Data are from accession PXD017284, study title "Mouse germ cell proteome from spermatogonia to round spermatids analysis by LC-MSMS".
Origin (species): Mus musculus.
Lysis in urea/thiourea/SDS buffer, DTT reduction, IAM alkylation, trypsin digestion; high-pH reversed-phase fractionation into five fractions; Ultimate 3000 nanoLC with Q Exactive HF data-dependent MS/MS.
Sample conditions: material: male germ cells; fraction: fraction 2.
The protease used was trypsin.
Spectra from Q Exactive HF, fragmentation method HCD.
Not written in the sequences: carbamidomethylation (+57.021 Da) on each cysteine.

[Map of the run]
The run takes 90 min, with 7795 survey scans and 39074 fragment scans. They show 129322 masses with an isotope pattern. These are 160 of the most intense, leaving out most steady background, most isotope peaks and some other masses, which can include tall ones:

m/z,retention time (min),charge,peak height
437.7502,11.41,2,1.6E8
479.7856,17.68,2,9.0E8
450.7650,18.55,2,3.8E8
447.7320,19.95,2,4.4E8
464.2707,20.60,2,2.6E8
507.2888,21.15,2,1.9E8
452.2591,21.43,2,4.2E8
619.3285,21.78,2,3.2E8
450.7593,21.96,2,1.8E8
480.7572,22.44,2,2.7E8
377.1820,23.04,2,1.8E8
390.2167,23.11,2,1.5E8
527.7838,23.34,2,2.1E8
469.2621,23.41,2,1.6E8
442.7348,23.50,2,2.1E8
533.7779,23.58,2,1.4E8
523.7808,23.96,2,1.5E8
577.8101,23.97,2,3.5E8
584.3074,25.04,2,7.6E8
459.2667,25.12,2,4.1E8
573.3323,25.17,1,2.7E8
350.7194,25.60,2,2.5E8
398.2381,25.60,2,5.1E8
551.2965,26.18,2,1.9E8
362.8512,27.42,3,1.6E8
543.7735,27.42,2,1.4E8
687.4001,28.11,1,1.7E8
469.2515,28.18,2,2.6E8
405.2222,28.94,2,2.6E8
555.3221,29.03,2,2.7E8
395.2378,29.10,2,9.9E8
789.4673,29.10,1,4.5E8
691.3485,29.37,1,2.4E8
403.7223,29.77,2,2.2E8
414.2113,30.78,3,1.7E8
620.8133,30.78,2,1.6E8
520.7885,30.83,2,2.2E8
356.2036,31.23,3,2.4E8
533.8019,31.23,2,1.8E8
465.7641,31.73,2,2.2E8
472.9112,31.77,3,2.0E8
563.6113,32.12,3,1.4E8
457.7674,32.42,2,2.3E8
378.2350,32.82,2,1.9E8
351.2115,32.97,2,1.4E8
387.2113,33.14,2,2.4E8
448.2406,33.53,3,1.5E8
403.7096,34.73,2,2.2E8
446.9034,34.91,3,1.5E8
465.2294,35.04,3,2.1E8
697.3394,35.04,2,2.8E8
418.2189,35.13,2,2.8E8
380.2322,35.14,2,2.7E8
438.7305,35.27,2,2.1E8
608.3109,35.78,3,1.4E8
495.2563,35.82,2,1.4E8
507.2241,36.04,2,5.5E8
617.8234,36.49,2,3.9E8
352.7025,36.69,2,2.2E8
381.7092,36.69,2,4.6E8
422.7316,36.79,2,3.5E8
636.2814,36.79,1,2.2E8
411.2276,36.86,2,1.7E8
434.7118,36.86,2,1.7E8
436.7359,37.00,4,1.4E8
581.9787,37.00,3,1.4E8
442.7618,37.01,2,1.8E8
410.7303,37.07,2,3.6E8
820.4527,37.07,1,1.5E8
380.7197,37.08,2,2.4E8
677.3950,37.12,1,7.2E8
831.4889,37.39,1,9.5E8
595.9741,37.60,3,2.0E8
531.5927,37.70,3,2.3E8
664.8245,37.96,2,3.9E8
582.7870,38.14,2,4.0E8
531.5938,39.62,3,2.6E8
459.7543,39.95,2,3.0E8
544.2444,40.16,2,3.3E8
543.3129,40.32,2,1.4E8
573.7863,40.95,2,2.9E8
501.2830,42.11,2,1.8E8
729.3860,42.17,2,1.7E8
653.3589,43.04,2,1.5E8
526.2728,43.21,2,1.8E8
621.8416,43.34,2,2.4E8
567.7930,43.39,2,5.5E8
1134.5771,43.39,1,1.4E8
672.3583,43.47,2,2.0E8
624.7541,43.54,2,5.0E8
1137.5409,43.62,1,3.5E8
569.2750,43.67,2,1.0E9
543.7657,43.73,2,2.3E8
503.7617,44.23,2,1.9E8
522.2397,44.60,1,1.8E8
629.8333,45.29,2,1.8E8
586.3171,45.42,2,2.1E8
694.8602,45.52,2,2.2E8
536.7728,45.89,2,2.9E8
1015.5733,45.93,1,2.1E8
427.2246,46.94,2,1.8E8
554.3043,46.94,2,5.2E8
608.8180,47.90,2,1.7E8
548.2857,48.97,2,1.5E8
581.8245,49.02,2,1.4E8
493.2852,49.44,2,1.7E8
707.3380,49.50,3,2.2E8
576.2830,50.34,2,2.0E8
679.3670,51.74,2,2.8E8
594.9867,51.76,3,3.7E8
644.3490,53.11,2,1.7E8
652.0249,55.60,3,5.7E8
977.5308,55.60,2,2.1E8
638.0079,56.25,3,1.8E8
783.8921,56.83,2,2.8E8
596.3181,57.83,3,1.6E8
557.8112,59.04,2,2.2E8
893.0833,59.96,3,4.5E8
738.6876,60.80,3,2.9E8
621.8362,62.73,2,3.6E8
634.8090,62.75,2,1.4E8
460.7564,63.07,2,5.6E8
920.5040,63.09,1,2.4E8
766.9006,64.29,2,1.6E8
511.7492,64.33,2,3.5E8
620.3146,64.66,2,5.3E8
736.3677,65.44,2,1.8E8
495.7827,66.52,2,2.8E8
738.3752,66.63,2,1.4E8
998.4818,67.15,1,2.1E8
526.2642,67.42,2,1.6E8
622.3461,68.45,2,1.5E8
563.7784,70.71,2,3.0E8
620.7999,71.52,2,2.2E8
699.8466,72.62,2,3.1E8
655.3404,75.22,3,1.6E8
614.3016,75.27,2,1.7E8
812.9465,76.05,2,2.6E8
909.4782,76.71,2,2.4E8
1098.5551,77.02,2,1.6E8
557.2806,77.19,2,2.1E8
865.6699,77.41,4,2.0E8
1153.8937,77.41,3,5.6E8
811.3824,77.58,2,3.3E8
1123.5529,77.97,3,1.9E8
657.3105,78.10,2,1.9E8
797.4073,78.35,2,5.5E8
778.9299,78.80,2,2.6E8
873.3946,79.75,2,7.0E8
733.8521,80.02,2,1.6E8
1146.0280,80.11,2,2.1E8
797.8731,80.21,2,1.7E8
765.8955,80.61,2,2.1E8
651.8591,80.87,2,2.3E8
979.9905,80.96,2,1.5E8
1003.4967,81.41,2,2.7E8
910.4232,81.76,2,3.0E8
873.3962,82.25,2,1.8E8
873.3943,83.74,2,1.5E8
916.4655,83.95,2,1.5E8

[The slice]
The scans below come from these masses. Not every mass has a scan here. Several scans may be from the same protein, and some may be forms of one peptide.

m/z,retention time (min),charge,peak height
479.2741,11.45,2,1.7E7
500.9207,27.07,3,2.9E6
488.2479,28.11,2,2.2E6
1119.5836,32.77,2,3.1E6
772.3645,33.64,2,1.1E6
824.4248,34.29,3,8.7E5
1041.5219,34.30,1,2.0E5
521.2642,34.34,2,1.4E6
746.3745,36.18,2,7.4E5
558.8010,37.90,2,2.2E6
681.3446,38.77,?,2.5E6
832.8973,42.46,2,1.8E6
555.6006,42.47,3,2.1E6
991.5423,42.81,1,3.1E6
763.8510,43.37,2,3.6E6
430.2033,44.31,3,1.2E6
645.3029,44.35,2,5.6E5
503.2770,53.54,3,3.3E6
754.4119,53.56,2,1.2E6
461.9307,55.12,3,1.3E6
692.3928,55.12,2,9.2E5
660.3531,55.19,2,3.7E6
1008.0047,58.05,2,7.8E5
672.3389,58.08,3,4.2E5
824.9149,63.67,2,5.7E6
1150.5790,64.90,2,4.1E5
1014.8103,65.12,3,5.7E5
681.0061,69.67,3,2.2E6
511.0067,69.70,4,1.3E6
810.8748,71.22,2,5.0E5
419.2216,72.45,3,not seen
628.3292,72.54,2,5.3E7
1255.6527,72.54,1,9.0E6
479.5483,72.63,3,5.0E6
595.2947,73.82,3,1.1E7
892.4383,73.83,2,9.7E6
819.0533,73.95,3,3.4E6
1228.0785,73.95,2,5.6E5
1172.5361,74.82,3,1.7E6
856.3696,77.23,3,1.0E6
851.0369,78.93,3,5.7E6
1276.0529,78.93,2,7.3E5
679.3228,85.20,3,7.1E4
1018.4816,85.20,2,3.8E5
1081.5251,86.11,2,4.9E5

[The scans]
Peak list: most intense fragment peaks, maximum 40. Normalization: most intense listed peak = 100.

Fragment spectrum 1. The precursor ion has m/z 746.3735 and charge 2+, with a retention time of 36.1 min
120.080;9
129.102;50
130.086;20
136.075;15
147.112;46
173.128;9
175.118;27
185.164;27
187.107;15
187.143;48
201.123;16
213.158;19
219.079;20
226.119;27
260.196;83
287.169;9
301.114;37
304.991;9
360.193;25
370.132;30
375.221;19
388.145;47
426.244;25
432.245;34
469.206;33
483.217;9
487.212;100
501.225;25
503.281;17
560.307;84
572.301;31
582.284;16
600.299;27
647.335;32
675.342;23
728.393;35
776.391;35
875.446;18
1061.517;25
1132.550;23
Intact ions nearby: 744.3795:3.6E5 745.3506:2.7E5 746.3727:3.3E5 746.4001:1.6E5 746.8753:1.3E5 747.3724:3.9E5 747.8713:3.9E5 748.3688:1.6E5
Top candidate: LVM[+15.9949]AGEVTN[+0.9840]SLGQR
P(correct): 0.98
Protein: DNA (cytosine-5)-methyltransferase 1 (Dnmt1, P13864)
Fragment annotation:
- y1, 175.12
- a2, 185.16
- b2, 213.16
- b3, 360.19
- y5, 560.31
- y6, 675.34
- y7, 776.39
- y8, 875.45
- y10, 1061.52
- b11, 1132.55

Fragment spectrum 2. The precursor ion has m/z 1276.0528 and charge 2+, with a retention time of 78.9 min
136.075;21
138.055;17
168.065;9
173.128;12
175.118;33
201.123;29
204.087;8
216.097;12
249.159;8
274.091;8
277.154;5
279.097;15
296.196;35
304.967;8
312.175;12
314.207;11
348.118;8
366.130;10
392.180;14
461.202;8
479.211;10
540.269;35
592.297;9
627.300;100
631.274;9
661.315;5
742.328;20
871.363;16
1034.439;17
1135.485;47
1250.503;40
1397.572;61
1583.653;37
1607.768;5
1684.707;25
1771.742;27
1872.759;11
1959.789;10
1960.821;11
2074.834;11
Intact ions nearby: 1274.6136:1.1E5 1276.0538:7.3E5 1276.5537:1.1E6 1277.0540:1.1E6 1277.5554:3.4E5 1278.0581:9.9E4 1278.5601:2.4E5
Top candidate: LSIYDSTSTWFDTYEDSPMHR
P(correct): 0.99
Protein: DNA (cytosine-5)-methyltransferase 1 (Dnmt1, P13864)
Fragment annotation:
- imm(Y), 136.08
- a2, 173.13
- y1, 175.12
- b2, 201.12
- internal-IY-CO, 249.16
- internal-IY, 277.15
- internal-YD, 279.10
- b3-H2O, 296.20
- y2, 312.18
- b3, 314.21
- internal-YDS-H2O, 348.12
- internal-YDS, 366.13
- internal-IYD, 392.18
- internal-SIYD, 479.21
- y4, 540.27
- b5, 592.30
- y5, 627.30
- b6-H2O, 661.32
- y6, 742.33
- y7, 871.36
- y8, 1034.44
- y9, 1135.49
- y10, 1250.50
- y11, 1397.57
- y12, 1583.65
- y13, 1684.71
- y14, 1771.74
- y15, 1872.76
- y16, 1959.79
- y17, 2074.83

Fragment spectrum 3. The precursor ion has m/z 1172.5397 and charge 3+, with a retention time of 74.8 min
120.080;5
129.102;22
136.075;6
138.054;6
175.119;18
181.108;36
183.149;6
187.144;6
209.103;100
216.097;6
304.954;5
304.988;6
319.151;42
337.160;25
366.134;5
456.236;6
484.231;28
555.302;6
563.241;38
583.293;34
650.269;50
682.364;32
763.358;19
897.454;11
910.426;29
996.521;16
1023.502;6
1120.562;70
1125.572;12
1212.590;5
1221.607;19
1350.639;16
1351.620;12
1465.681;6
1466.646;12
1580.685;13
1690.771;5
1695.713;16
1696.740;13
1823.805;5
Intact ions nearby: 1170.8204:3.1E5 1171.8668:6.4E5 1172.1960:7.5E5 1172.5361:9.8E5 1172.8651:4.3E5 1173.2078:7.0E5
Top candidate: HAQFVVSQVESYDEAKDDDETPIFLSPCMR as its M+2 isotope
P(correct): 0.90
Protein: DNA (cytosine-5)-methyltransferase 1 (Dnmt1, P13864)
Fragment annotation:
- imm(F), 120.08
- imm(Y), 136.08
- y1, 175.12
- a2, 181.11
- b2, 209.10
- internal-SQ, 216.10
- b3-H2O, 319.15
- b3, 337.16
- a4, 456.24
- b4, 484.23
- a5, 555.30
- y4, 563.24
- b5, 583.29
- y5, 650.27
- b6, 682.36
- y6, 763.36
- b8, 897.45
- y7, 910.43
- b9, 996.52
- y8, 1023.50
- y9, 1120.56
- b10, 1125.57
- b11, 1212.59
- y10, 1221.61
- y11, 1350.64
- y12, 1465.68
- y13, 1580.69
- b15, 1690.77
- y14, 1695.71
- y15, 1823.81

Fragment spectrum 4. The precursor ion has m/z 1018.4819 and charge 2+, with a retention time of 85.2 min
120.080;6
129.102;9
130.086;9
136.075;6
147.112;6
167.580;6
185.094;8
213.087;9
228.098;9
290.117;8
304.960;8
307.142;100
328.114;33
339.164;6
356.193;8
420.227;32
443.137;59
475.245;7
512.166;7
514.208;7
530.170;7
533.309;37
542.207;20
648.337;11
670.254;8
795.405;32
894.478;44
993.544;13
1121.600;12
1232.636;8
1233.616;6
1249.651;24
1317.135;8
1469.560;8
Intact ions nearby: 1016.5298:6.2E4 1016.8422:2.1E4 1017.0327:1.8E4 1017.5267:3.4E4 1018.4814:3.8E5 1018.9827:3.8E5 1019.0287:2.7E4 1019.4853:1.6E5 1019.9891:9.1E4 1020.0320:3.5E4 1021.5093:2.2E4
Top candidate: ASSPDDDVQQVVFDLICK
P(correct): 0.99
Protein: Protein DOP1A (Dop1a, Q8BL99)
Fragment annotation:
- imm(F), 120.08
- y1-H2O, 129.10
- y1-NH3, 130.09
- y1, 147.11
- internal-SP, 185.09
- internal-PD, 213.09
- b3-H2O, 228.10
- y2-NH3, 290.12
- y2, 307.14
- internal-PDD, 328.11
- internal-VQQ, 356.19
- y3, 420.23
- internal-PDDD, 443.14
- y4, 533.31
- internal-PDDDV, 542.21
- y5, 648.34
- y6, 795.41
- y7, 894.48
- y8, 993.54
- y9, 1121.60
- y10-NH3, 1232.64
- y10, 1249.65

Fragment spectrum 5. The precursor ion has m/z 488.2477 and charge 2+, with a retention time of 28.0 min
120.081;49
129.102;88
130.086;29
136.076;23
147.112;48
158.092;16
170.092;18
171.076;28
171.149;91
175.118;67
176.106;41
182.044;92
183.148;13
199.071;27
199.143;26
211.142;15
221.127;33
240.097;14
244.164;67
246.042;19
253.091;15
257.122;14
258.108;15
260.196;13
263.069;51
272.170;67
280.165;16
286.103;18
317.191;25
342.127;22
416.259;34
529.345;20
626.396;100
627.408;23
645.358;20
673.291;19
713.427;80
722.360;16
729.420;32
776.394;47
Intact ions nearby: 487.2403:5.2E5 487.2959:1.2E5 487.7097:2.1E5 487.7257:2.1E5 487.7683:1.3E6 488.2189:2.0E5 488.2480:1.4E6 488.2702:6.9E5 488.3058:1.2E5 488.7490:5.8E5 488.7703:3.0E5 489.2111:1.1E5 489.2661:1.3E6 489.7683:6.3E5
Top candidate: DM[+15.9949]SPLVAAR
P(correct): 0.99
Protein: DNA (cytosine-5)-methyltransferase 1 (Dnmt1, P13864)
Fragment annotation:
- y1-NH3, 158.09
- y1, 175.12
- b2-CH4SO, 199.07
- b2, 263.07
- b3-CH4SO, 286.10
- y3, 317.19
- y4, 416.26
- y5, 529.35
- y6, 626.40
- y7, 713.43

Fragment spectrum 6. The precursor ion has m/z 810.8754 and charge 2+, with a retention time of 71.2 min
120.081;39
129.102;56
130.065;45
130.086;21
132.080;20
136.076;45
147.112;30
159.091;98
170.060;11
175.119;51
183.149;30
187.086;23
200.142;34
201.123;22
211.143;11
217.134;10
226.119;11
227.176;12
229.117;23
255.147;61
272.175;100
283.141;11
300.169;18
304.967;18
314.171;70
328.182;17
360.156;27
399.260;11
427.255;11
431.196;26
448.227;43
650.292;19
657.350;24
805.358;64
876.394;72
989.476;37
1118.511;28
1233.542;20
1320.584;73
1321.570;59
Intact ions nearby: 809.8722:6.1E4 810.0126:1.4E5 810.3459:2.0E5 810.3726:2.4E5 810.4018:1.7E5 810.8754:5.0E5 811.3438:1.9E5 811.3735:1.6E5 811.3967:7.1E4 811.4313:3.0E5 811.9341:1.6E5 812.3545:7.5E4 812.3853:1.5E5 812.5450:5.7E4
Top candidate: WLSDELAGNADSWR as its M+1 isotope
P(correct): 0.99
Protein: Terminal uridylyltransferase 7 (Tut7, Q5BLK4)
Fragment annotation:
- imm(W), 159.09
- y1, 175.12
- internal-LS, 201.12
- a2, 272.18
- b2, 300.17
- internal-ELA, 314.17
- y3-NH3, 431.20
- y3, 448.23
- y7, 805.36
- y8, 876.39
- y9, 989.48
- y10, 1118.51
- y11, 1233.54
- y12, 1320.58

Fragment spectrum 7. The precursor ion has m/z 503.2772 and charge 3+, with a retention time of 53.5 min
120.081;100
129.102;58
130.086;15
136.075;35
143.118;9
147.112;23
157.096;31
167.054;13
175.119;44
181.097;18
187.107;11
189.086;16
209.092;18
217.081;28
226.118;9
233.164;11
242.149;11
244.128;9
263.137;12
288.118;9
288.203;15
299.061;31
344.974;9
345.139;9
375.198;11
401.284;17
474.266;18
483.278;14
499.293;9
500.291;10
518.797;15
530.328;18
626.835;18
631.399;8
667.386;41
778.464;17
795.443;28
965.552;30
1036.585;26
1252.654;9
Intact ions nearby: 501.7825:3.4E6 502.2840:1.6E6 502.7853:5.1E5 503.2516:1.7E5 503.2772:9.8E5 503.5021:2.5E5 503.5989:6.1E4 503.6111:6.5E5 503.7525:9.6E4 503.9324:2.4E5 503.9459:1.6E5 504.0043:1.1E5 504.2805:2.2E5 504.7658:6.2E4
Top candidate: VGVSEAGLQHEILR
P(correct): 0.99
Protein: E3 ubiquitin-protein ligase LRSAM1 (Lrsam1, Q80ZI6)
Fragment annotation:
- a2, 129.10
- b2, 157.10
- y1, 175.12
- internal-VS, 187.11
- internal-SE-CO, 189.09
- internal-SE, 217.08
- internal-GVS-H2O, 226.12
- internal-LQ, 242.15
- internal-GVS, 244.13
- internal-SEA, 288.12
- y2, 288.20
- internal-SEAG, 345.14
- y3, 401.28
- y8²⁺, 483.28
- y9²⁺, 518.80
- y4, 530.33
- y11²⁺, 626.84
- y5, 667.39
- y6, 795.44
- y8, 965.55
- y9, 1036.59
- y11, 1252.65

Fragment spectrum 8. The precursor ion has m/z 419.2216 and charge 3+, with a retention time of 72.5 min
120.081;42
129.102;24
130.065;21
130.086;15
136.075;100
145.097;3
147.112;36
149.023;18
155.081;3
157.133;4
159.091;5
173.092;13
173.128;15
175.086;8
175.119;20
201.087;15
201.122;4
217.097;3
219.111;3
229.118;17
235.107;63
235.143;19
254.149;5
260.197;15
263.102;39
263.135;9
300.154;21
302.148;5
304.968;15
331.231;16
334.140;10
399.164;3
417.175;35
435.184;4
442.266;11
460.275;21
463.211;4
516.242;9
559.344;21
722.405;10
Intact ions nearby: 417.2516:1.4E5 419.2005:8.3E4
Top candidate: DFATVYVEAIK
P(correct): 0.99
Protein: Apolipoprotein A-I (APOA1, P15497, Bos taurus), a common contaminant
Fragment annotation:
- imm(F), 120.08
- y1-H2O, 129.10
- y1-NH3, 130.09
- imm(Y), 136.08
- internal-AT-CO, 145.10
- y1, 147.11
- internal-AT-H2O, 155.08
- internal-AT, 173.09
- internal-TV-CO, 173.13
- internal-EA, 201.09
- internal-TV, 201.12
- internal-FA, 219.11
- internal-VE, 229.12
- a2, 235.11
- y2, 260.20
- b2, 263.10
- internal-VEA, 300.15
- y3, 331.23
- b3, 334.14
- b4-H2O, 417.18
- b4, 435.18
- y4-H2O, 442.27
- y4, 460.28
- b5-H2O, 516.24
- y5, 559.34
- y6, 722.41

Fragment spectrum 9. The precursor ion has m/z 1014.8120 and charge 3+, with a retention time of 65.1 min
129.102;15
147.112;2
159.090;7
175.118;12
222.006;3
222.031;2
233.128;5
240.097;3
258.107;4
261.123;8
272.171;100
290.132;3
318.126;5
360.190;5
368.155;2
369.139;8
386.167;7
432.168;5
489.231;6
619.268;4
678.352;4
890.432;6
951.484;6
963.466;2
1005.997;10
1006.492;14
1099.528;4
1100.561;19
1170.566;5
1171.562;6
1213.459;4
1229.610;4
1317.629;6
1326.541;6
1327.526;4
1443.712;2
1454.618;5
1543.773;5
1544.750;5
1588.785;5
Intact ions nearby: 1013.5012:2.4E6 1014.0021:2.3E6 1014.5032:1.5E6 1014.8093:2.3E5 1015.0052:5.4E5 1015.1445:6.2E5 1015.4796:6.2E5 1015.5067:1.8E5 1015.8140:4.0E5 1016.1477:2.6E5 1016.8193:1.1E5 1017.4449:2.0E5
Top candidate: WMNVGHEDDELKPYVEPLPDYKDPR
P(correct): 0.90
Protein: Serine/threonine-protein kinase MARK2 (Mark2, Q05512)
Fragment annotation:
- imm(W), 159.09
- y1, 175.12
- internal-PY-CO, 233.13
- internal-PY, 261.12
- y2, 272.17
- a2, 290.13
- b2, 318.13
- internal-PYV, 360.19
- b3, 432.17
- internal-PYVE, 489.23
- internal-PDYKD, 619.27
- y5, 678.35
- y7, 890.43
- y9, 1100.56
- b10, 1213.46
- y10, 1229.61
- b11, 1326.54
- b12, 1454.62
- y13, 1588.79

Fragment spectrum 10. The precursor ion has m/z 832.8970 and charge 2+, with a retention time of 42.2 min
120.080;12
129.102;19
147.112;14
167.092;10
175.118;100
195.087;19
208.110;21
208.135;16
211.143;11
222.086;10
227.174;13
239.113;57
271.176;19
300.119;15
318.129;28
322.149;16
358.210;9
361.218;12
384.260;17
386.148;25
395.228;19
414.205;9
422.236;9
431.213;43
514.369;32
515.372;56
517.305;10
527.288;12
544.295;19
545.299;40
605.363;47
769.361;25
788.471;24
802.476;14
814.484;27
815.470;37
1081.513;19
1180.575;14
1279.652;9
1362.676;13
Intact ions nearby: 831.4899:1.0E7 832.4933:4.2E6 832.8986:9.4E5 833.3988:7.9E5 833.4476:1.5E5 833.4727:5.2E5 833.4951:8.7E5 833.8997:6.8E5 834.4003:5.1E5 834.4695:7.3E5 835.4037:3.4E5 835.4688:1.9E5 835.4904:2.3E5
Top candidate: THM[+15.9949]VVSNTLEDFQK
P(correct): 0.90
Protein: Bifunctional glutamate/proline--tRNA ligase (Eprs1, Q8CGC7)
Fragment annotation:
- imm(F), 120.08
- y1-H2O, 129.10
- y1, 147.11
- b2, 239.11
- b3-CH4SO, 322.15
- b3, 386.15
- y3, 422.24
- y9, 1081.51
- y10, 1180.58
- y11, 1279.65

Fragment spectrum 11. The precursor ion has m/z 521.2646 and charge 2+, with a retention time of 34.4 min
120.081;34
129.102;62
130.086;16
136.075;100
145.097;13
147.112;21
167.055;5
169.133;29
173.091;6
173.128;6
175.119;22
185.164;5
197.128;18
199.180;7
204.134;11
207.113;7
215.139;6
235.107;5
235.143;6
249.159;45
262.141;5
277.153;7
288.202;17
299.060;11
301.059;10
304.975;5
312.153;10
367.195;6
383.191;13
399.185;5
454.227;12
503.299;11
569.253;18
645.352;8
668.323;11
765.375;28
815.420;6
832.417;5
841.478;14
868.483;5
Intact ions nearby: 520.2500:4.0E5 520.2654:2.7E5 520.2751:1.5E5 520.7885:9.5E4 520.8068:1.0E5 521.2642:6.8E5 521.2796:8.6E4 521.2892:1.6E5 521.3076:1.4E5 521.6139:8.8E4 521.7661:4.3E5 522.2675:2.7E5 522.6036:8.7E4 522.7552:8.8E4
Top candidate: YIPVDSYGK
P(correct): 0.99
Protein: GDP-fucose protein O-fucosyltransferase 4 (Fut11, Q8BHC9)
Fragment annotation:
- y1-H2O, 129.10
- y1-NH3, 130.09
- imm(Y), 136.08
- y1, 147.11
- internal-PV-CO, 169.13
- internal-PV, 197.13
- y2, 204.13
- a2, 249.16
- b2, 277.15
- internal-PVD, 312.15
- y3, 367.20
- y7²⁺, 383.19
- internal-PVDS, 399.19
- y4, 454.23
- y5, 569.25
- y6, 668.32
- y7, 765.38

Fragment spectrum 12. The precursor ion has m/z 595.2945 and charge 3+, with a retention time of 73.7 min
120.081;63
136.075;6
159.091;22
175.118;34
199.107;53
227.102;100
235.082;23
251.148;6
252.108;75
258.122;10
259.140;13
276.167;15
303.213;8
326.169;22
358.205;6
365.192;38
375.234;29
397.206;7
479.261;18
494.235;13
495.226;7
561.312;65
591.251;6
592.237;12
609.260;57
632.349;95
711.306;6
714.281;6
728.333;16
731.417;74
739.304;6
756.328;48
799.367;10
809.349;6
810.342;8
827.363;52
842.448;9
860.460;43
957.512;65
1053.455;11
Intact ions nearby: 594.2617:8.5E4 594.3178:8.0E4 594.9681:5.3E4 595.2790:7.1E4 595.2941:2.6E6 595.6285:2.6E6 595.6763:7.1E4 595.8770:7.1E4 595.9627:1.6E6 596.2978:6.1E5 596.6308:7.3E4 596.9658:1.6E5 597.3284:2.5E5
Top candidate: NHIEDFAPEVAWVTR
P(correct): 0.99
Protein: Bifunctional glutamate/proline--tRNA ligase (Eprs1, Q8CGC7)
Fragment annotation:
- imm(F), 120.08
- imm(W), 159.09
- y1, 175.12
- internal-PE-CO, 199.11
- internal-PE, 227.10
- b2-NH3, 235.08
- internal-HI, 251.15
- b2, 252.11
- internal-AW, 258.12
- y2-NH3, 259.14
- y2, 276.17
- internal-PEV, 326.17
- y3-NH3, 358.21
- b3, 365.19
- y3, 375.23
- internal-APEV, 397.21
- y8²⁺, 479.26
- b4, 494.24
- y4, 561.31
- b5-H2O, 591.25
- b5-NH3, 592.24
- b5, 609.26
- y5, 632.35
- a6, 728.33
- y6, 731.42
- b6-NH3, 739.30
- b6, 756.33
- a7, 799.37
- b7-H2O, 809.35
- b7-NH3, 810.34
- b7, 827.36
- y7-H2O, 842.45
- y7, 860.46
- y8, 957.51
- b9, 1053.46

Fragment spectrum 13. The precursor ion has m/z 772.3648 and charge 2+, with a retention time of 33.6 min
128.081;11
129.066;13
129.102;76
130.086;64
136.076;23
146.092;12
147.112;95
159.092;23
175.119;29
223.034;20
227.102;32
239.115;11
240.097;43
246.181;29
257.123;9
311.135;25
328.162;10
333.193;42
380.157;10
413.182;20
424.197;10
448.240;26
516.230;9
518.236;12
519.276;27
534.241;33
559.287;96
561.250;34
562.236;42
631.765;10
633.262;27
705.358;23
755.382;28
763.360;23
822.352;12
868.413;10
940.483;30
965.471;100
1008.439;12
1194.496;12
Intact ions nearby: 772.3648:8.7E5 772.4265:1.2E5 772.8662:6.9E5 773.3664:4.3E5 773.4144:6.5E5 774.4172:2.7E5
Top candidate: QQANHPYWADSVK
P(correct): 0.99
Protein: DNA topoisomerase 3-beta-1 (Top3b, Q9Z321)
Fragment annotation:
- y1-H2O, 129.10
- y1-NH3, 130.09
- imm(Y), 136.08
- y1, 147.11
- imm(W), 159.09
- b2-H2O, 239.12
- b2-NH3, 240.10
- y2, 246.18
- b2, 257.12
- b3-NH3, 311.14
- b3, 328.16
- b4-H2O, 424.20
- y4, 448.24
- internal-PYWA, 518.24
- y5, 519.28
- b5-H2O, 561.25
- b5-NH3, 562.24
- internal-PYWAD, 633.26
- y6, 705.36
- prec-H2O²⁺, 763.36
- b7-NH3, 822.35
- y7, 868.41
- y8, 965.47
- b8-NH3, 1008.44
- b10-NH3, 1194.50

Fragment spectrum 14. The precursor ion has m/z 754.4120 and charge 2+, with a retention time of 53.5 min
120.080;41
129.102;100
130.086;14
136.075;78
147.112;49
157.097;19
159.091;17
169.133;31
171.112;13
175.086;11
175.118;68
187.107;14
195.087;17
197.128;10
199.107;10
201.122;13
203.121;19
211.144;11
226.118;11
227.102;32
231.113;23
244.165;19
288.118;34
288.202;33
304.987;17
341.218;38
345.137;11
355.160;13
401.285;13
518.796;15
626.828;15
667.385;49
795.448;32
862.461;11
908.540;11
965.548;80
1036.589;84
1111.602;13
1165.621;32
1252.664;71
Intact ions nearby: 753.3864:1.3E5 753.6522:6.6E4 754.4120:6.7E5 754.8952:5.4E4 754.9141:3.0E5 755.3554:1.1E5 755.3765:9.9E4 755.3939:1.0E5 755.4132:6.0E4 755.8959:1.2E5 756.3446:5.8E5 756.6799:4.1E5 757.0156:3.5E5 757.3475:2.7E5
The same neutral mass as scan 7, in a different charge state and at about the same time. The peaks in common include scan 7's y3, y5, y6, y8, y9, y9²⁺, y11 and y11²⁺.
Top candidate: VGVSEAGLQHEILR
P(correct): 0.99
Protein: E3 ubiquitin-protein ligase LRSAM1 (Lrsam1, Q80ZI6)
Fragment annotation:
- a2, 129.10
- b2, 157.10
- internal-GL, 171.11
- y1, 175.12
- internal-VS, 187.11
- internal-SEA, 288.12
- y2, 288.20
- internal-SEAG, 345.14
- y3, 401.29
- y9²⁺, 518.80
- y11²⁺, 626.83
- y5, 667.39
- y6, 795.45
- y8, 965.55
- y9, 1036.59
- y10, 1165.62
- y11, 1252.66

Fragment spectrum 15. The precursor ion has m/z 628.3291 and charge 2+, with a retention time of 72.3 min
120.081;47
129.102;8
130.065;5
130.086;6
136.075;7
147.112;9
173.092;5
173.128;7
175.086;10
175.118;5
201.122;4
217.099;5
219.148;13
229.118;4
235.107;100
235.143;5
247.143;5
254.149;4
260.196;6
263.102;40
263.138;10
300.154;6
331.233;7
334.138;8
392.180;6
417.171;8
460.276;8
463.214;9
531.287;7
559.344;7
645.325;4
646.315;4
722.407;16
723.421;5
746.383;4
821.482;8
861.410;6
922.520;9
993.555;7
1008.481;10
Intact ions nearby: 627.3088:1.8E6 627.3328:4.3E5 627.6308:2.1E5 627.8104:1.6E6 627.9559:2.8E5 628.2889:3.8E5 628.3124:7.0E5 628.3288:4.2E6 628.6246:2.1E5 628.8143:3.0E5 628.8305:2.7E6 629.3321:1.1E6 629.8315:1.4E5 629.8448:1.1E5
Same neutral mass as scan 8, in a different charge state and at about the same time. Shared peaks include scan 8's b2, b3, y1, y2, y3, y4, y5 and y6.
Top candidate: DFATVYVEAIK
P(correct): 0.99
Protein: Apolipoprotein A-I (APOA1, P15497, Bos taurus), a common contaminant
Fragment annotation:
- imm(F), 120.08
- y1-H2O, 129.10
- y1-NH3, 130.09
- imm(Y), 136.08
- y1, 147.11
- internal-AT, 173.09
- internal-TV-CO, 173.13
- internal-TV, 201.12
- internal-VE, 229.12
- a2, 235.11
- internal-VY-CO, 235.14
- y2, 260.20
- b2, 263.10
- internal-VY, 263.14
- internal-VEA, 300.15
- y3, 331.23
- b3, 334.14
- internal-YVE, 392.18
- b4-H2O, 417.17
- y4, 460.28
- y5, 559.34
- y6, 722.41
- y7, 821.48
- y8, 922.52
- y9, 993.56

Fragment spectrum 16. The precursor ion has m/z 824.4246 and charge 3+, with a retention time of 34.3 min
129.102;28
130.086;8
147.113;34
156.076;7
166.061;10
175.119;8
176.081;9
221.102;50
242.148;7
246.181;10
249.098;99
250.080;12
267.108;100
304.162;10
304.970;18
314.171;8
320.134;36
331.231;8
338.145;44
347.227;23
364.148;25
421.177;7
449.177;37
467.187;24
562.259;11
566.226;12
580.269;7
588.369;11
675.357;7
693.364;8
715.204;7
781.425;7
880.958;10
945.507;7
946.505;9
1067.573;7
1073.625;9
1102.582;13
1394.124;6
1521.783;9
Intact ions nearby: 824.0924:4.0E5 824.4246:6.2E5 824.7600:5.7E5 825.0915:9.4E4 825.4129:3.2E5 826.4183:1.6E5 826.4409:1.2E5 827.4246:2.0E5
Top candidate: EHAELLQQSHSHKDEILQTVK as its M+1 isotope
P(correct): 0.99
Protein: E3 ubiquitin-protein ligase LRSAM1 (Lrsam1, Q80ZI6)
Fragment annotation:
- y1-H2O, 129.10
- y1-NH3, 130.09
- y1, 147.11
- internal-LQ, 242.15
- y2, 246.18
- b2-H2O, 249.10
- b2, 267.11
- internal-AEL, 314.17
- b3-H2O, 320.13
- b3, 338.15
- y3, 347.23
- b4-H2O, 449.18
- b4, 467.19
- b5-H2O, 562.26
- b5, 580.27
- y5, 588.37
- y9, 1073.63
- y19²⁺, 1102.58
- y13, 1521.78

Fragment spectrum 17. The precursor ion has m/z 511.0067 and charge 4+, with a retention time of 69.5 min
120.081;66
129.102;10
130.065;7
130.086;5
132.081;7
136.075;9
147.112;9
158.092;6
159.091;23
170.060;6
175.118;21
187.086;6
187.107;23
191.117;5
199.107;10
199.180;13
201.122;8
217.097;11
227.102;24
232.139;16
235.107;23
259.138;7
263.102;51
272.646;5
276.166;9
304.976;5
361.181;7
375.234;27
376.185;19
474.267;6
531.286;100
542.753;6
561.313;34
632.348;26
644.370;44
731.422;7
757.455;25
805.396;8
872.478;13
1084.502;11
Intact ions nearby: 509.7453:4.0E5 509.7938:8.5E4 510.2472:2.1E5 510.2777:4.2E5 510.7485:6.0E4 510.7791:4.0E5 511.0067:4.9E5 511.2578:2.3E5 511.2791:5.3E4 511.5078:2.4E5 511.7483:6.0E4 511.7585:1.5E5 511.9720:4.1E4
Compared with scan 12, the neutral mass is about 257.14 Da heavier. Shared peaks include that scan's y1, y2, y3, y4, y5 and y6. Shifted by that mass: that scan's b7 to 1084.50 (b9 here).
Top candidate: EKNHIEDFAPEVAWVTR
P(correct): 0.99
Protein: Bifunctional glutamate/proline--tRNA ligase (Eprs1, Q8CGC7)
Fragment annotation:
- imm(F), 120.08
- y1-NH3, 158.09
- imm(W), 159.09
- y1, 175.12
- y2-NH3, 259.14
- y4-NH3²⁺, 272.65
- y2, 276.17
- y3, 375.23
- b6²⁺, 376.19
- b9²⁺, 542.75
- y4, 561.31
- y5, 632.35
- y6, 731.42
- b9, 1084.50

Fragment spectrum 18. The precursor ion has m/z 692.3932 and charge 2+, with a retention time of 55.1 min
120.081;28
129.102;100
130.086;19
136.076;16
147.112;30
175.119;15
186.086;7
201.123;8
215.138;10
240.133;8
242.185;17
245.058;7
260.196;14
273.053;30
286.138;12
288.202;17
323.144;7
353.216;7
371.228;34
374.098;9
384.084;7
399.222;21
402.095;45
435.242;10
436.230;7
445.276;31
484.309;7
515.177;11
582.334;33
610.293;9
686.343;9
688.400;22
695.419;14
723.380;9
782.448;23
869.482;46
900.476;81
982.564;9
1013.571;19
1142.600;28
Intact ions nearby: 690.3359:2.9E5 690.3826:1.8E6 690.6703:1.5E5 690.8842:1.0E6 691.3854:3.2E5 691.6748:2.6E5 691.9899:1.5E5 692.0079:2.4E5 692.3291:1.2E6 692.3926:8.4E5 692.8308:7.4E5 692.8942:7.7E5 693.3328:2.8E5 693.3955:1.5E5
Top candidate: LKELPDTLGELR
P(correct): 0.99
Protein: E3 ubiquitin-protein ligase LRSAM1 (Lrsam1, Q80ZI6)
Fragment annotation:
- y1, 175.12
- b2, 242.19
- y2, 288.20
- b3-H2O, 353.22
- b3, 371.23
- b7²⁺, 399.22
- b4, 484.31
- y6, 688.40
- y8, 900.48
- y10, 1142.60

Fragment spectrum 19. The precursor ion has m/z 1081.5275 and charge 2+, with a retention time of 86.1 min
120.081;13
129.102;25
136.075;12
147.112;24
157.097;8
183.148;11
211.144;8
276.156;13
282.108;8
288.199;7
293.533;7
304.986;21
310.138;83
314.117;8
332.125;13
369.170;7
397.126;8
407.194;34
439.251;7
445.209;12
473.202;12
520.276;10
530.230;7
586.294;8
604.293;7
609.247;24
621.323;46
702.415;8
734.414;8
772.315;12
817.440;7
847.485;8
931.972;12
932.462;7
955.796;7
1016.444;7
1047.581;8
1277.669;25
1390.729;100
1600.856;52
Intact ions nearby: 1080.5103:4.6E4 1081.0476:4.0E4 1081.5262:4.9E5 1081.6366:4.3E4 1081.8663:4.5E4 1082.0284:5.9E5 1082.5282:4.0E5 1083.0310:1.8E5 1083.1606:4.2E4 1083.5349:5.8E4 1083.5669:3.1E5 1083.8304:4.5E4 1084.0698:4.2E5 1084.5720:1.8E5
Top candidate: [-17.0265]-QTSPPDYLTEAELITLMEK
P(correct): 0.99
Protein: DNA topoisomerase 3-beta-1 (Top3b, Q9Z321)
Fragment annotation:
- y1-H2O, 129.10
- imm(Y), 136.08
- y1, 147.11
- y2, 276.16
- b3-H2O, 282.11
- internal-PPD, 310.14
- y3, 407.19
- internal-PPDY, 473.20
- y4, 520.28
- y5-NH3, 604.29
- b6, 609.25
- y5, 621.32
- y6, 734.41
- b7, 772.32
- y7, 847.49
- y16²⁺, 931.97
- y9, 1047.58
- y11, 1277.67
- y12, 1390.73

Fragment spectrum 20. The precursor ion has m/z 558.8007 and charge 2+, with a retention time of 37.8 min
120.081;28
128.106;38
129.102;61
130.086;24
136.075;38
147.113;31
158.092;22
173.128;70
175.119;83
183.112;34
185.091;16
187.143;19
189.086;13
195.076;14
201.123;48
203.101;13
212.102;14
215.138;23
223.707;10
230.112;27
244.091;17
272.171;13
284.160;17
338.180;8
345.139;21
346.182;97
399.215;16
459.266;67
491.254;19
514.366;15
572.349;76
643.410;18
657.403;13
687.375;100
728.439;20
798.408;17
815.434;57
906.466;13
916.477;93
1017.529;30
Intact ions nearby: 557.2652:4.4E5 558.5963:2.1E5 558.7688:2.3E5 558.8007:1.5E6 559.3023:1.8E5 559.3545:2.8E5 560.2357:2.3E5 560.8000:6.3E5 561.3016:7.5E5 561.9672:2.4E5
Top candidate: VTTQDLIGNR
P(correct): 0.99
Protein: Protein DOP1A (Dop1a, Q8BL99)
Fragment annotation:
- y1-NH3, 158.09
- a2, 173.13
- y1, 175.12
- b2-H2O, 183.11
- internal-TT-H2O, 185.09
- b2, 201.12
- internal-TT, 203.10
- internal-TQ-H2O, 212.10
- internal-TQ, 230.11
- internal-QD, 244.09
- b3-H2O, 284.16
- internal-TQD, 345.14
- y3, 346.18
- y7-H2O²⁺, 399.22
- y4, 459.27
- y5, 572.35
- y6, 687.38
- y7-NH3, 798.41
- y7, 815.43
- y8, 916.48
- y9, 1017.53

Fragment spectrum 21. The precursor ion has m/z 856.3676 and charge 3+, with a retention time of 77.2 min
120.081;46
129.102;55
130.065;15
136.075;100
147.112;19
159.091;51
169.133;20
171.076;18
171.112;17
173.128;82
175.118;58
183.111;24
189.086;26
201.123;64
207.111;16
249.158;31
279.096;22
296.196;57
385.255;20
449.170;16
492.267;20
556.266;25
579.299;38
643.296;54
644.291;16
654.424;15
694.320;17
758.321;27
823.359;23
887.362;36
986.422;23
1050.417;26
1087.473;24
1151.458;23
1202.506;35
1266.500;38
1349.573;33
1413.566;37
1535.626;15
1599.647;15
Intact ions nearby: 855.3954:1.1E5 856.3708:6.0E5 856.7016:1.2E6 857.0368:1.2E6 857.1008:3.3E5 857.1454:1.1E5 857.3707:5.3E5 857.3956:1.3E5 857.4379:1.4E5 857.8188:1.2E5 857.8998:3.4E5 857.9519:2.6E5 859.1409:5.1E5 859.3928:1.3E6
Against scan 2, this peptide measures about 15.99 Da heavier. The peaks in common include that scan's b2 and y1. Shifted by that mass: scan 2's y4 to 556.27, y5 to 643.30, y6 to 758.32, y7 to 887.36, y8 to 1050.42.
Top candidate: LSIYDSTSTWFDTYEDSPM[+15.9949]HR
P(correct): 0.99
Protein: DNA (cytosine-5)-methyltransferase 1 (Dnmt1, P13864)
Fragment annotation:
- imm(F), 120.08
- imm(Y), 136.08
- imm(W), 159.09
- internal-ST-H2O, 171.08
- a2, 173.13
- y1, 175.12
- b2-H2O, 183.11
- internal-ST, 189.09
- b2, 201.12
- internal-YD, 279.10
- b3-H2O, 296.20
- y4-CH4SO, 492.27
- y4, 556.27
- y5-CH4SO, 579.30
- y5, 643.30
- y6-CH4SO, 694.32
- y6, 758.32
- y7, 887.36
- y8-CH4SO, 986.42
- y8, 1050.42
- y9-CH4SO, 1087.47
- y10-CH4SO, 1202.51
- y10, 1266.50
- y11-CH4SO, 1349.57
- y11, 1413.57
- y12, 1599.65

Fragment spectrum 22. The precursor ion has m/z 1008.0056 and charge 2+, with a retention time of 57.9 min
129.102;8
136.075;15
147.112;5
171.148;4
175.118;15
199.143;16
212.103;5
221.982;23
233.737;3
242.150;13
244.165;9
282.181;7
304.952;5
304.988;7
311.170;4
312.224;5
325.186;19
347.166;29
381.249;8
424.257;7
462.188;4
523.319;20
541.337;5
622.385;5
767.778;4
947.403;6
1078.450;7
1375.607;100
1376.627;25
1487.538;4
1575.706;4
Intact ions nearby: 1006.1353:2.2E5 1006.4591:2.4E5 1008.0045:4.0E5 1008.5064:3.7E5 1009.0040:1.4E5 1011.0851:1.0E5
Top candidate: VVIQTVPTVMPASTEN[+0.9840]GDR
P(correct): 0.98
Protein: ETS-related transcription factor Elf-2 (Elf2, Q9JHC9)
Fragment annotation:
- a2, 171.15
- y1, 175.12
- b2, 199.14
- internal-IQ, 242.15
- b3, 312.22
- y3, 347.17
- y4, 462.19
- b5-H2O, 523.32
- b5, 541.34
- b6-H2O, 622.39
- y9, 947.40
- y10, 1078.45
- y13, 1375.61
- y15, 1575.71

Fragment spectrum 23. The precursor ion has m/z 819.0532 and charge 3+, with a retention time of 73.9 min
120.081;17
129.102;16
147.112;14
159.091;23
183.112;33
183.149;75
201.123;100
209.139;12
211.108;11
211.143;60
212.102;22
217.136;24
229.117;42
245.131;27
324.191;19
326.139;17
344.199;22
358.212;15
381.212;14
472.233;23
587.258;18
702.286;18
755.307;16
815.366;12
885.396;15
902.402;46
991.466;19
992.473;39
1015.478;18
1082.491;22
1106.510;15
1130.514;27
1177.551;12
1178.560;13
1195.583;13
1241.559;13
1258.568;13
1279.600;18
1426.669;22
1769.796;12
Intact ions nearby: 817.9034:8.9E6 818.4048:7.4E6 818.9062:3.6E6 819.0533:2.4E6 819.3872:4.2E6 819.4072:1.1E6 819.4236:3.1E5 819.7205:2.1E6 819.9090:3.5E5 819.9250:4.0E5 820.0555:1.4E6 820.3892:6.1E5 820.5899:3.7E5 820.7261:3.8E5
Top candidate: EVLGSSLPNNWQDISLDDGHMK
P(correct): 0.99
Protein: Large ribosomal subunit protein mL50 (Mrpl50, Q8VDT9)
Fragment annotation:
- y1-H2O, 129.10
- y1, 147.11
- imm(W), 159.09
- internal-LP-CO, 183.15
- a2, 201.12
- b2-H2O, 211.11
- internal-LP, 211.14
- internal-PN, 212.10
- b2, 229.12
- b3-H2O, 324.19
- b4-H2O, 381.21
- y4, 472.23
- y5, 587.26
- y6, 702.29
- internal-PNNWQD, 755.31
- y7, 815.37
- y15²⁺, 885.40
- y8, 902.40
- y9, 1015.48
- y10, 1130.51
- y11, 1258.57
- y15, 1769.80

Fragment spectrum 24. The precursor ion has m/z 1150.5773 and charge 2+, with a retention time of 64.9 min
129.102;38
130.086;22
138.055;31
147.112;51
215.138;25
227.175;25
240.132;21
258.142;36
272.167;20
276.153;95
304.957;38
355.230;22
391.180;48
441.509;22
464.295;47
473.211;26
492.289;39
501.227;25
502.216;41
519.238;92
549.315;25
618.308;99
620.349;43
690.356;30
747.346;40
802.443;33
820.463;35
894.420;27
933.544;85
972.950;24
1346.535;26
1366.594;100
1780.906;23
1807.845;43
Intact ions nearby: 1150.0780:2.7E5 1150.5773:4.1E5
Top candidate: LLQHGASLLGSAGAEFEVQDEK as its M+1 isotope
P(correct): 0.99
Protein: B-TFIID TATA-box binding protein associated factor 1 (Btaf1, E9QAE3)
Fragment annotation:
- y1-H2O, 129.10
- y1-NH3, 130.09
- y1, 147.11
- b2, 227.18
- y2-H2O, 258.14
- y2, 276.15
- b3, 355.23
- y3, 391.18
- a4, 464.30
- b4, 492.29
- y4-H2O, 501.23
- y4-NH3, 502.22
- y4, 519.24
- b5, 549.32
- y5, 618.31
- b6, 620.35
- b7-NH3, 690.36
- y6, 747.35
- b8-H2O, 802.44
- b8, 820.46
- y7, 894.42
- b9, 933.54
- y19²⁺, 972.95
- y13, 1366.59
- b18, 1780.91
- y18, 1807.85

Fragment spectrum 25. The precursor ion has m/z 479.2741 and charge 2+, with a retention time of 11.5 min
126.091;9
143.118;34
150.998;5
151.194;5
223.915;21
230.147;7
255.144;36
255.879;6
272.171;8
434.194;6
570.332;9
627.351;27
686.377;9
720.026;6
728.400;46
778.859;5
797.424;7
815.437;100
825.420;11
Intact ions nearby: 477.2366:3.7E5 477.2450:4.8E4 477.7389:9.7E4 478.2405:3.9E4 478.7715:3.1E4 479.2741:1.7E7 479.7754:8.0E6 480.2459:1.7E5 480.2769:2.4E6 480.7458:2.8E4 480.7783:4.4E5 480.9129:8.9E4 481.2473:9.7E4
Top candidate: TKLTQNPR
P(correct): 0.80
Runners-up: something unlisted 0.20
Protein: 4933411G11Rik protein (Spdye4b, Q8CDE8), if the peptide is right
Fragment annotation:
- b2, 230.15
- y2-NH3, 255.14
- y2, 272.17
- b6, 686.38
- y6, 728.40

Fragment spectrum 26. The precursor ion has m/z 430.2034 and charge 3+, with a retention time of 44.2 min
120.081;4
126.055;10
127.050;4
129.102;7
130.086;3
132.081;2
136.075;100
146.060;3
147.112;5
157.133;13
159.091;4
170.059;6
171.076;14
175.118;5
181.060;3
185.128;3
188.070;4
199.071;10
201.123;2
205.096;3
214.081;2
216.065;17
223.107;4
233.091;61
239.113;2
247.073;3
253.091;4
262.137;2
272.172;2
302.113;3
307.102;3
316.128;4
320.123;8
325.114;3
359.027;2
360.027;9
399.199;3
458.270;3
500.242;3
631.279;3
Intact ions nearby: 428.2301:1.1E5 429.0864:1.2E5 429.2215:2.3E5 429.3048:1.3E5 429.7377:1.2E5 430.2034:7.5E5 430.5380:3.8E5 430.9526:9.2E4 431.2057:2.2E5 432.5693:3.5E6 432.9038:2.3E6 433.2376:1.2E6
Top candidate: AIMDNLMTHDK
P(correct): 0.90
Protein: Protein DOP1A (Dop1a, Q8BL99)
Fragment annotation:
- y1-H2O, 129.10
- y1-NH3, 130.09
- y1, 147.11
- a2, 157.13
- b2, 185.13
- y2, 262.14
- y3, 399.20
- y4, 500.24
- y5, 631.28

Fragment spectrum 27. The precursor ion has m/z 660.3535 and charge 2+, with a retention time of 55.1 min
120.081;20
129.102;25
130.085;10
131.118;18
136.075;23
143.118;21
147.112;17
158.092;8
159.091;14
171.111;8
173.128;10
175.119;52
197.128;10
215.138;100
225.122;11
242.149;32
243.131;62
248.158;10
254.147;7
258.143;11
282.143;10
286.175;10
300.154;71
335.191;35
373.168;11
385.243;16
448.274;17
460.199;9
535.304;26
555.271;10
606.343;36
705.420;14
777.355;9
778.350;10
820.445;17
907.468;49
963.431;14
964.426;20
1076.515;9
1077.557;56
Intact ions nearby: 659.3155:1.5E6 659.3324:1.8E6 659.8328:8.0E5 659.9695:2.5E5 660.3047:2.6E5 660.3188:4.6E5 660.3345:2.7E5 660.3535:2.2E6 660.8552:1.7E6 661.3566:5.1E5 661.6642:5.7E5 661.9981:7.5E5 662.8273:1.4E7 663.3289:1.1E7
Top candidate: LEGLSDVASISTK
P(correct): 0.99
Protein: StAR-related lipid transfer protein 4 (Stard4, Q99JV5)
Fragment annotation:
- y1-H2O, 129.10
- y1-NH3, 130.09
- internal-GL-CO, 143.12
- y1, 147.11
- internal-GL, 171.11
- a2, 215.14
- b2-H2O, 225.12
- b2, 243.13
- y2, 248.16
- internal-GLS, 258.14
- b3-H2O, 282.14
- b3, 300.15
- y3, 335.19
- internal-GLSD, 373.17
- y4, 448.27
- y5, 535.30
- y6, 606.34
- y7, 705.42
- y8, 820.45
- y9, 907.47
- y11, 1077.56

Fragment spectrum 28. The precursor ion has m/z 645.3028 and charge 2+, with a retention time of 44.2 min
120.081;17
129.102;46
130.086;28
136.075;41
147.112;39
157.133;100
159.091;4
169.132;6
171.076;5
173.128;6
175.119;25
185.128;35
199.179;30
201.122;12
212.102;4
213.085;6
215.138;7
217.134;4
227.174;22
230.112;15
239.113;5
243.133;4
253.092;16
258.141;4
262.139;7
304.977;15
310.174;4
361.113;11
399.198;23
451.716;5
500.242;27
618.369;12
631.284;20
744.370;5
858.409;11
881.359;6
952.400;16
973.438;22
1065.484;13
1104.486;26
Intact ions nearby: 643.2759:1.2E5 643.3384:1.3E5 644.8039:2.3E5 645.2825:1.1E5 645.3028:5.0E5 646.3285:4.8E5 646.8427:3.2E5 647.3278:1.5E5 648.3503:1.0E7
Top candidate: AIMDNLMTHDK as its M+1 isotope
P(correct): 0.99
Protein: Protein DOP1A (Dop1a, Q8BL99)
Fragment annotation:
- y1-H2O, 129.10
- y1-NH3, 130.09
- y1, 147.11
- a2, 157.13
- b2, 185.13
- internal-TH, 239.11
- internal-HD, 253.09
- y2, 262.14
- y3, 399.20
- y4, 500.24
- y5, 631.28
- y6, 744.37
- y7, 858.41
- y8, 973.44
- y9, 1104.49

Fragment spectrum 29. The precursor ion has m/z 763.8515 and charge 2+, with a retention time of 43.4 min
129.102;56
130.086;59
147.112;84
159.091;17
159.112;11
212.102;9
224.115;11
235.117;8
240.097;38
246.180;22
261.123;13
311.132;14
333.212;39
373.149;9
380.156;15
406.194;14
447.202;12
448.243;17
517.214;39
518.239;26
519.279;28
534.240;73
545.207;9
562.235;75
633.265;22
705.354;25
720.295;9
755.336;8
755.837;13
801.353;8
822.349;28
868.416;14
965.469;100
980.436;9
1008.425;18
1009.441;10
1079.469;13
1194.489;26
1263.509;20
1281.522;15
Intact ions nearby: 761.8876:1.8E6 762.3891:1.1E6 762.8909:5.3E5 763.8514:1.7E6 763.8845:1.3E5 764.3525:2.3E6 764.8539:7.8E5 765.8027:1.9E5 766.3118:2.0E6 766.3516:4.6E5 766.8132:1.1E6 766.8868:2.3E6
Relative to scan 13, the neutral mass is about 17.03 Da lighter. Shared peaks include that scan's y1, y2, y4, y5, y6, y7 and y8. Shifted by that mass: scan 13's b2 to 240.10, b3 to 311.13.
Top candidate: [-17.0265]-QQANHPYWADSVK
P(correct): 0.99
Protein: DNA topoisomerase 3-beta-1 (Top3b, Q9Z321)
Fragment annotation:
- y1-H2O, 129.10
- y1-NH3, 130.09
- y1, 147.11
- imm(W), 159.09
- a2, 212.10
- internal-HP, 235.12
- b2, 240.10
- y2, 246.18
- internal-PY, 261.12
- b3, 311.13
- y3, 333.21
- internal-WAD, 373.15
- internal-PYW, 447.20
- y4, 448.24
- internal-PYWA, 518.24
- y5, 519.28
- a5, 534.24
- b5-NH3, 545.21
- b5, 562.24
- internal-PYWAD, 633.27
- y6, 705.35
- internal-PYWADS, 720.30
- prec-NH3²⁺, 755.34
- prec-NH3²⁺+i, 755.84
- b7, 822.35
- y7, 868.42
- y8, 965.47
- a8, 980.44
- b8, 1008.43
- b9, 1079.47
- b10, 1194.49
- b11-H2O, 1263.51
- b11, 1281.52

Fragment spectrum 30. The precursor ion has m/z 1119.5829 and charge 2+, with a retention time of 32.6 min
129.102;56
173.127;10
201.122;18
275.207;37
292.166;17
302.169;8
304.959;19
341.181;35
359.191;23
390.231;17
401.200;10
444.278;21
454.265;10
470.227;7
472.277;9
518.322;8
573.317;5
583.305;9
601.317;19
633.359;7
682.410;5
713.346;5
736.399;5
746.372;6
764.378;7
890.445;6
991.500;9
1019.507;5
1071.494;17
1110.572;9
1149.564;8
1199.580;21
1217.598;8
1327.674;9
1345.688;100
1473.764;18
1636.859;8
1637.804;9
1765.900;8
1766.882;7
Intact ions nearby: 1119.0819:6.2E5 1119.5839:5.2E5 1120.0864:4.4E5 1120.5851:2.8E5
Top candidate: SLTGIEYKPVSATGAEDKDKK as its M+1 isotope
P(correct): 0.99
Protein: Bifunctional glutamate/proline--tRNA ligase (Eprs1, Q8CGC7)
Fragment annotation:
- y1-H2O, 129.10
- a2, 173.13
- b2, 201.12
- y2, 275.21
- internal-YK, 292.17
- b3, 302.17
- b4-H2O, 341.18
- b4, 359.19
- y3, 390.23
- internal-TGIE, 401.20
- a5, 444.28
- b5-H2O, 454.27
- b5, 472.28
- y4, 518.32
- a6, 573.32
- b6-H2O, 583.31
- b6, 601.32
- y5, 633.36
- b7-H2O, 746.37
- b7, 764.38
- y8, 890.45
- y9, 991.50
- prec-NH3²⁺, 1110.57
- y11, 1149.56
- y13-H2O, 1327.67
- y13, 1345.69
- y14, 1473.76
- y15, 1636.86
- y16, 1765.90

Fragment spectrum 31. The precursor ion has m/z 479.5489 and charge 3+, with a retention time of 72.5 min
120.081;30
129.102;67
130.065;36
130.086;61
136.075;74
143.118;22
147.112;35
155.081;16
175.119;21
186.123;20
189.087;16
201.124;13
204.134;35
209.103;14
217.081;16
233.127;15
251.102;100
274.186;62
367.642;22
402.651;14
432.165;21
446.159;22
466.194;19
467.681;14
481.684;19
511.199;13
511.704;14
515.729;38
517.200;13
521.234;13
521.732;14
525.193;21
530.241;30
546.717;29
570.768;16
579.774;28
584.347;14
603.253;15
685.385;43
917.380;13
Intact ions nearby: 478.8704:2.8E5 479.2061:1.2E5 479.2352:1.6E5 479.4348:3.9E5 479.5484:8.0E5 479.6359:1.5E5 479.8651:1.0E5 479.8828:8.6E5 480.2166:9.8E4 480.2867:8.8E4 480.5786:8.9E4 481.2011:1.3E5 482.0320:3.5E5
Top candidate: DYVAQFEASALGK + a calcium ion in place of two protons (+37.947 Da) (site open)
P(correct): 0.35
Runners-up: something unlisted 0.65
Protein: Apolipoprotein A-I (APOA1, P15497, Bos taurus), a common contaminant, if the peptide is right
Fragment annotation:
- imm(F), 120.08
- y1-H2O, 129.10
- y1-NH3, 130.09
- imm(Y), 136.08
- y1, 147.11
- y2-H2O, 186.12
- y2, 204.13
- a2, 251.10
- y10-H2O²⁺, 521.23
- y10-NH3²⁺, 521.73
- y10²⁺, 530.24
- y11-H2O²⁺, 570.77
- y11²⁺, 579.77

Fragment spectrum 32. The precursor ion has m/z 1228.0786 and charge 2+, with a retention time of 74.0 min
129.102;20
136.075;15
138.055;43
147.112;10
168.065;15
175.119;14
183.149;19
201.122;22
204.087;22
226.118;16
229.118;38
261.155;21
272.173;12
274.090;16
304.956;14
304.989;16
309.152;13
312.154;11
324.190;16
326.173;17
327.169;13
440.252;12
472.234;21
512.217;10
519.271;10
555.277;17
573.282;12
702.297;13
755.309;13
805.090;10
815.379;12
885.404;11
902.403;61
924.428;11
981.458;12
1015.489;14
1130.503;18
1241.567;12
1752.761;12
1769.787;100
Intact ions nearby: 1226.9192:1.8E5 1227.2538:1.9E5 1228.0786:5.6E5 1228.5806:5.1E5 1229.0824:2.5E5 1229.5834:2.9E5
The same neutral mass as scan 23, in a different charge state and at about the same time. Recurring here: that scan's y4, y6, y7, y8, y9, y10, y15 and y15²⁺.
Top candidate: EVLGSSLPNNWQDISLDDGHMK
P(correct): 0.90
Protein: Large ribosomal subunit protein mL50 (Mrpl50, Q8VDT9)
Fragment annotation:
- y1-H2O, 129.10
- y1, 147.11
- a2, 201.12
- b2, 229.12
- b3-H2O, 324.19
- y4, 472.23
- b6-H2O, 555.28
- b6, 573.28
- y6, 702.30
- internal-PNNWQD, 755.31
- y7, 815.38
- y15²⁺, 885.40
- y8, 902.40
- y9, 1015.49
- y10, 1130.50
- y11-NH3, 1241.57
- y15-NH3, 1752.76
- y15, 1769.79

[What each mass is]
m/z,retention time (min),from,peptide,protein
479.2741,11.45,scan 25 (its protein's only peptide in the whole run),TKLTQNPR (uncertain),"Spdye4b, if the peptide is right (rests on one peptide)"
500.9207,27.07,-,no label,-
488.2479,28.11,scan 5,DM[+15.9949]SPLVAAR,Dnmt1
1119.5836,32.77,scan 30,SLTGIEYKPVSATGAEDKDKK as its M+1 isotope,Eprs1
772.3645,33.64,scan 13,QQANHPYWADSVK,Top3b
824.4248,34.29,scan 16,EHAELLQQSHSHKDEILQTVK as its M+1 isotope,Lrsam1
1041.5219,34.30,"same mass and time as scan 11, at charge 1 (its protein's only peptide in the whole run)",YIPVDSYGK,Fut11 (rests on one peptide)
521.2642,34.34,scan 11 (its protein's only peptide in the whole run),YIPVDSYGK,Fut11 (rests on one peptide)
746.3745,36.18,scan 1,LVM[+15.9949]AGEVTN[+0.9840]SLGQR,Dnmt1
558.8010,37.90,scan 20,VTTQDLIGNR,Dop1a
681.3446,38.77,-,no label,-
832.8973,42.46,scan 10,THM[+15.9949]VVSNTLEDFQK,Eprs1
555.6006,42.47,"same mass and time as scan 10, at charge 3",THM[+15.9949]VVSNTLEDFQK,Eprs1
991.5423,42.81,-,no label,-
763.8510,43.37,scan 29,[-17.0265]-QQANHPYWADSVK,Top3b
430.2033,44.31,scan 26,AIMDNLMTHDK,Dop1a
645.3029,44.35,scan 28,AIMDNLMTHDK as its M+1 isotope,Dop1a
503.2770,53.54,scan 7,VGVSEAGLQHEILR,Lrsam1
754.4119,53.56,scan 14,VGVSEAGLQHEILR,Lrsam1
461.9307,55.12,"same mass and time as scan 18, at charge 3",LKELPDTLGELR,Lrsam1
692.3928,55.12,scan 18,LKELPDTLGELR,Lrsam1
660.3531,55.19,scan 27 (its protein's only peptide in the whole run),LEGLSDVASISTK,Stard4 (rests on one peptide)
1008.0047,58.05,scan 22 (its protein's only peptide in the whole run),VVIQTVPTVMPASTEN[+0.9840]GDR,Elf2 (rests on one peptide)
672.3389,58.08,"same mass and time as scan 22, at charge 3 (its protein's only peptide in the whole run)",VVIQTVPTVMPASTEN[+0.9840]GDR,Elf2 (rests on one peptide)
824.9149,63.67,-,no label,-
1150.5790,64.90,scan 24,LLQHGASLLGSAGAEFEVQDEK as its M+1 isotope,Btaf1
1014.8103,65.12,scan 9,WMNVGHEDDELKPYVEPLPDYKDPR,Mark2
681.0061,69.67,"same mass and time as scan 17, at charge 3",EKNHIEDFAPEVAWVTR,Eprs1
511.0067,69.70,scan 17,EKNHIEDFAPEVAWVTR,Eprs1
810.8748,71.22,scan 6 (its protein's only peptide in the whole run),WLSDELAGNADSWR as its M+1 isotope,Tut7 (rests on one peptide)
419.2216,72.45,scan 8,DFATVYVEAIK,"APOA1 of Bos taurus, a contaminant"
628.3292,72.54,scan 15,DFATVYVEAIK,"APOA1 of Bos taurus, a contaminant"
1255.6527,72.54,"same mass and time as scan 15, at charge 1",DFATVYVEAIK,"APOA1 of Bos taurus, a contaminant"
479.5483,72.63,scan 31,DYVAQFEASALGK with a calcium ion in place of two protons (+37.947 Da); the site is not settled (only a guess),"APOA1 of Bos taurus, a contaminant, if the peptide is right"
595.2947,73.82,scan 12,NHIEDFAPEVAWVTR,Eprs1
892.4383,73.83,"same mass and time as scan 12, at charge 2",NHIEDFAPEVAWVTR,Eprs1
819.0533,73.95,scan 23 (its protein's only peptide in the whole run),EVLGSSLPNNWQDISLDDGHMK,Mrpl50 (rests on one peptide)
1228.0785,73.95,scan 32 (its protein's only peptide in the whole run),EVLGSSLPNNWQDISLDDGHMK,Mrpl50 (rests on one peptide)
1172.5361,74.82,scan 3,HAQFVVSQVESYDEAKDDDETPIFLSPCMR as its M+2 isotope,Dnmt1
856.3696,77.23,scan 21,LSIYDSTSTWFDTYEDSPM[+15.9949]HR,Dnmt1
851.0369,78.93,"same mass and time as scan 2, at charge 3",LSIYDSTSTWFDTYEDSPMHR,Dnmt1
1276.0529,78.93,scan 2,LSIYDSTSTWFDTYEDSPMHR,Dnmt1
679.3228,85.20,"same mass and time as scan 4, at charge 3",ASSPDDDVQQVVFDLICK,Dop1a
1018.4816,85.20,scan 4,ASSPDDDVQQVVFDLICK,Dop1a
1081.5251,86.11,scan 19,[-17.0265]-QTSPPDYLTEAELITLMEK,Top3b

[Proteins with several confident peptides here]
- Scans 1, 2, 3, 5 and 21: 4 peptides of DNA (cytosine-5)-methyltransferase 1 (Dnmt1, P13864). These scans cover residues 392-412, 559-588, 1200-1213 and 1419-1427 of its 1620 residues.
- Scans 4, 20, 26 and 28: 3 peptides of Protein DOP1A (Dop1a, Q8BL99). These scans cover residues 1138-1155, 1469-1478 and 2085-2095 of its 2399 residues.
- Scans 7, 14, 16 and 18: 3 peptides of E3 ubiquitin-protein ligase LRSAM1 (Lrsam1, Q80ZI6). These scans cover residues 139-150, 280-300 and 611-624 of its 727 residues.
- Scans 10, 12, 17 and 30: 4 peptides of Bifunctional glutamate/proline--tRNA ligase (Eprs1, Q8CGC7). These scans cover residues 944-964, 1090-1106 and 1422-1435 of its 1512 residues.
- Scans 13, 19 and 29: 2 peptides of DNA topoisomerase 3-beta-1 (Top3b, Q9Z321). These scans cover residues 356-368 and 487-505 of its 862 residues.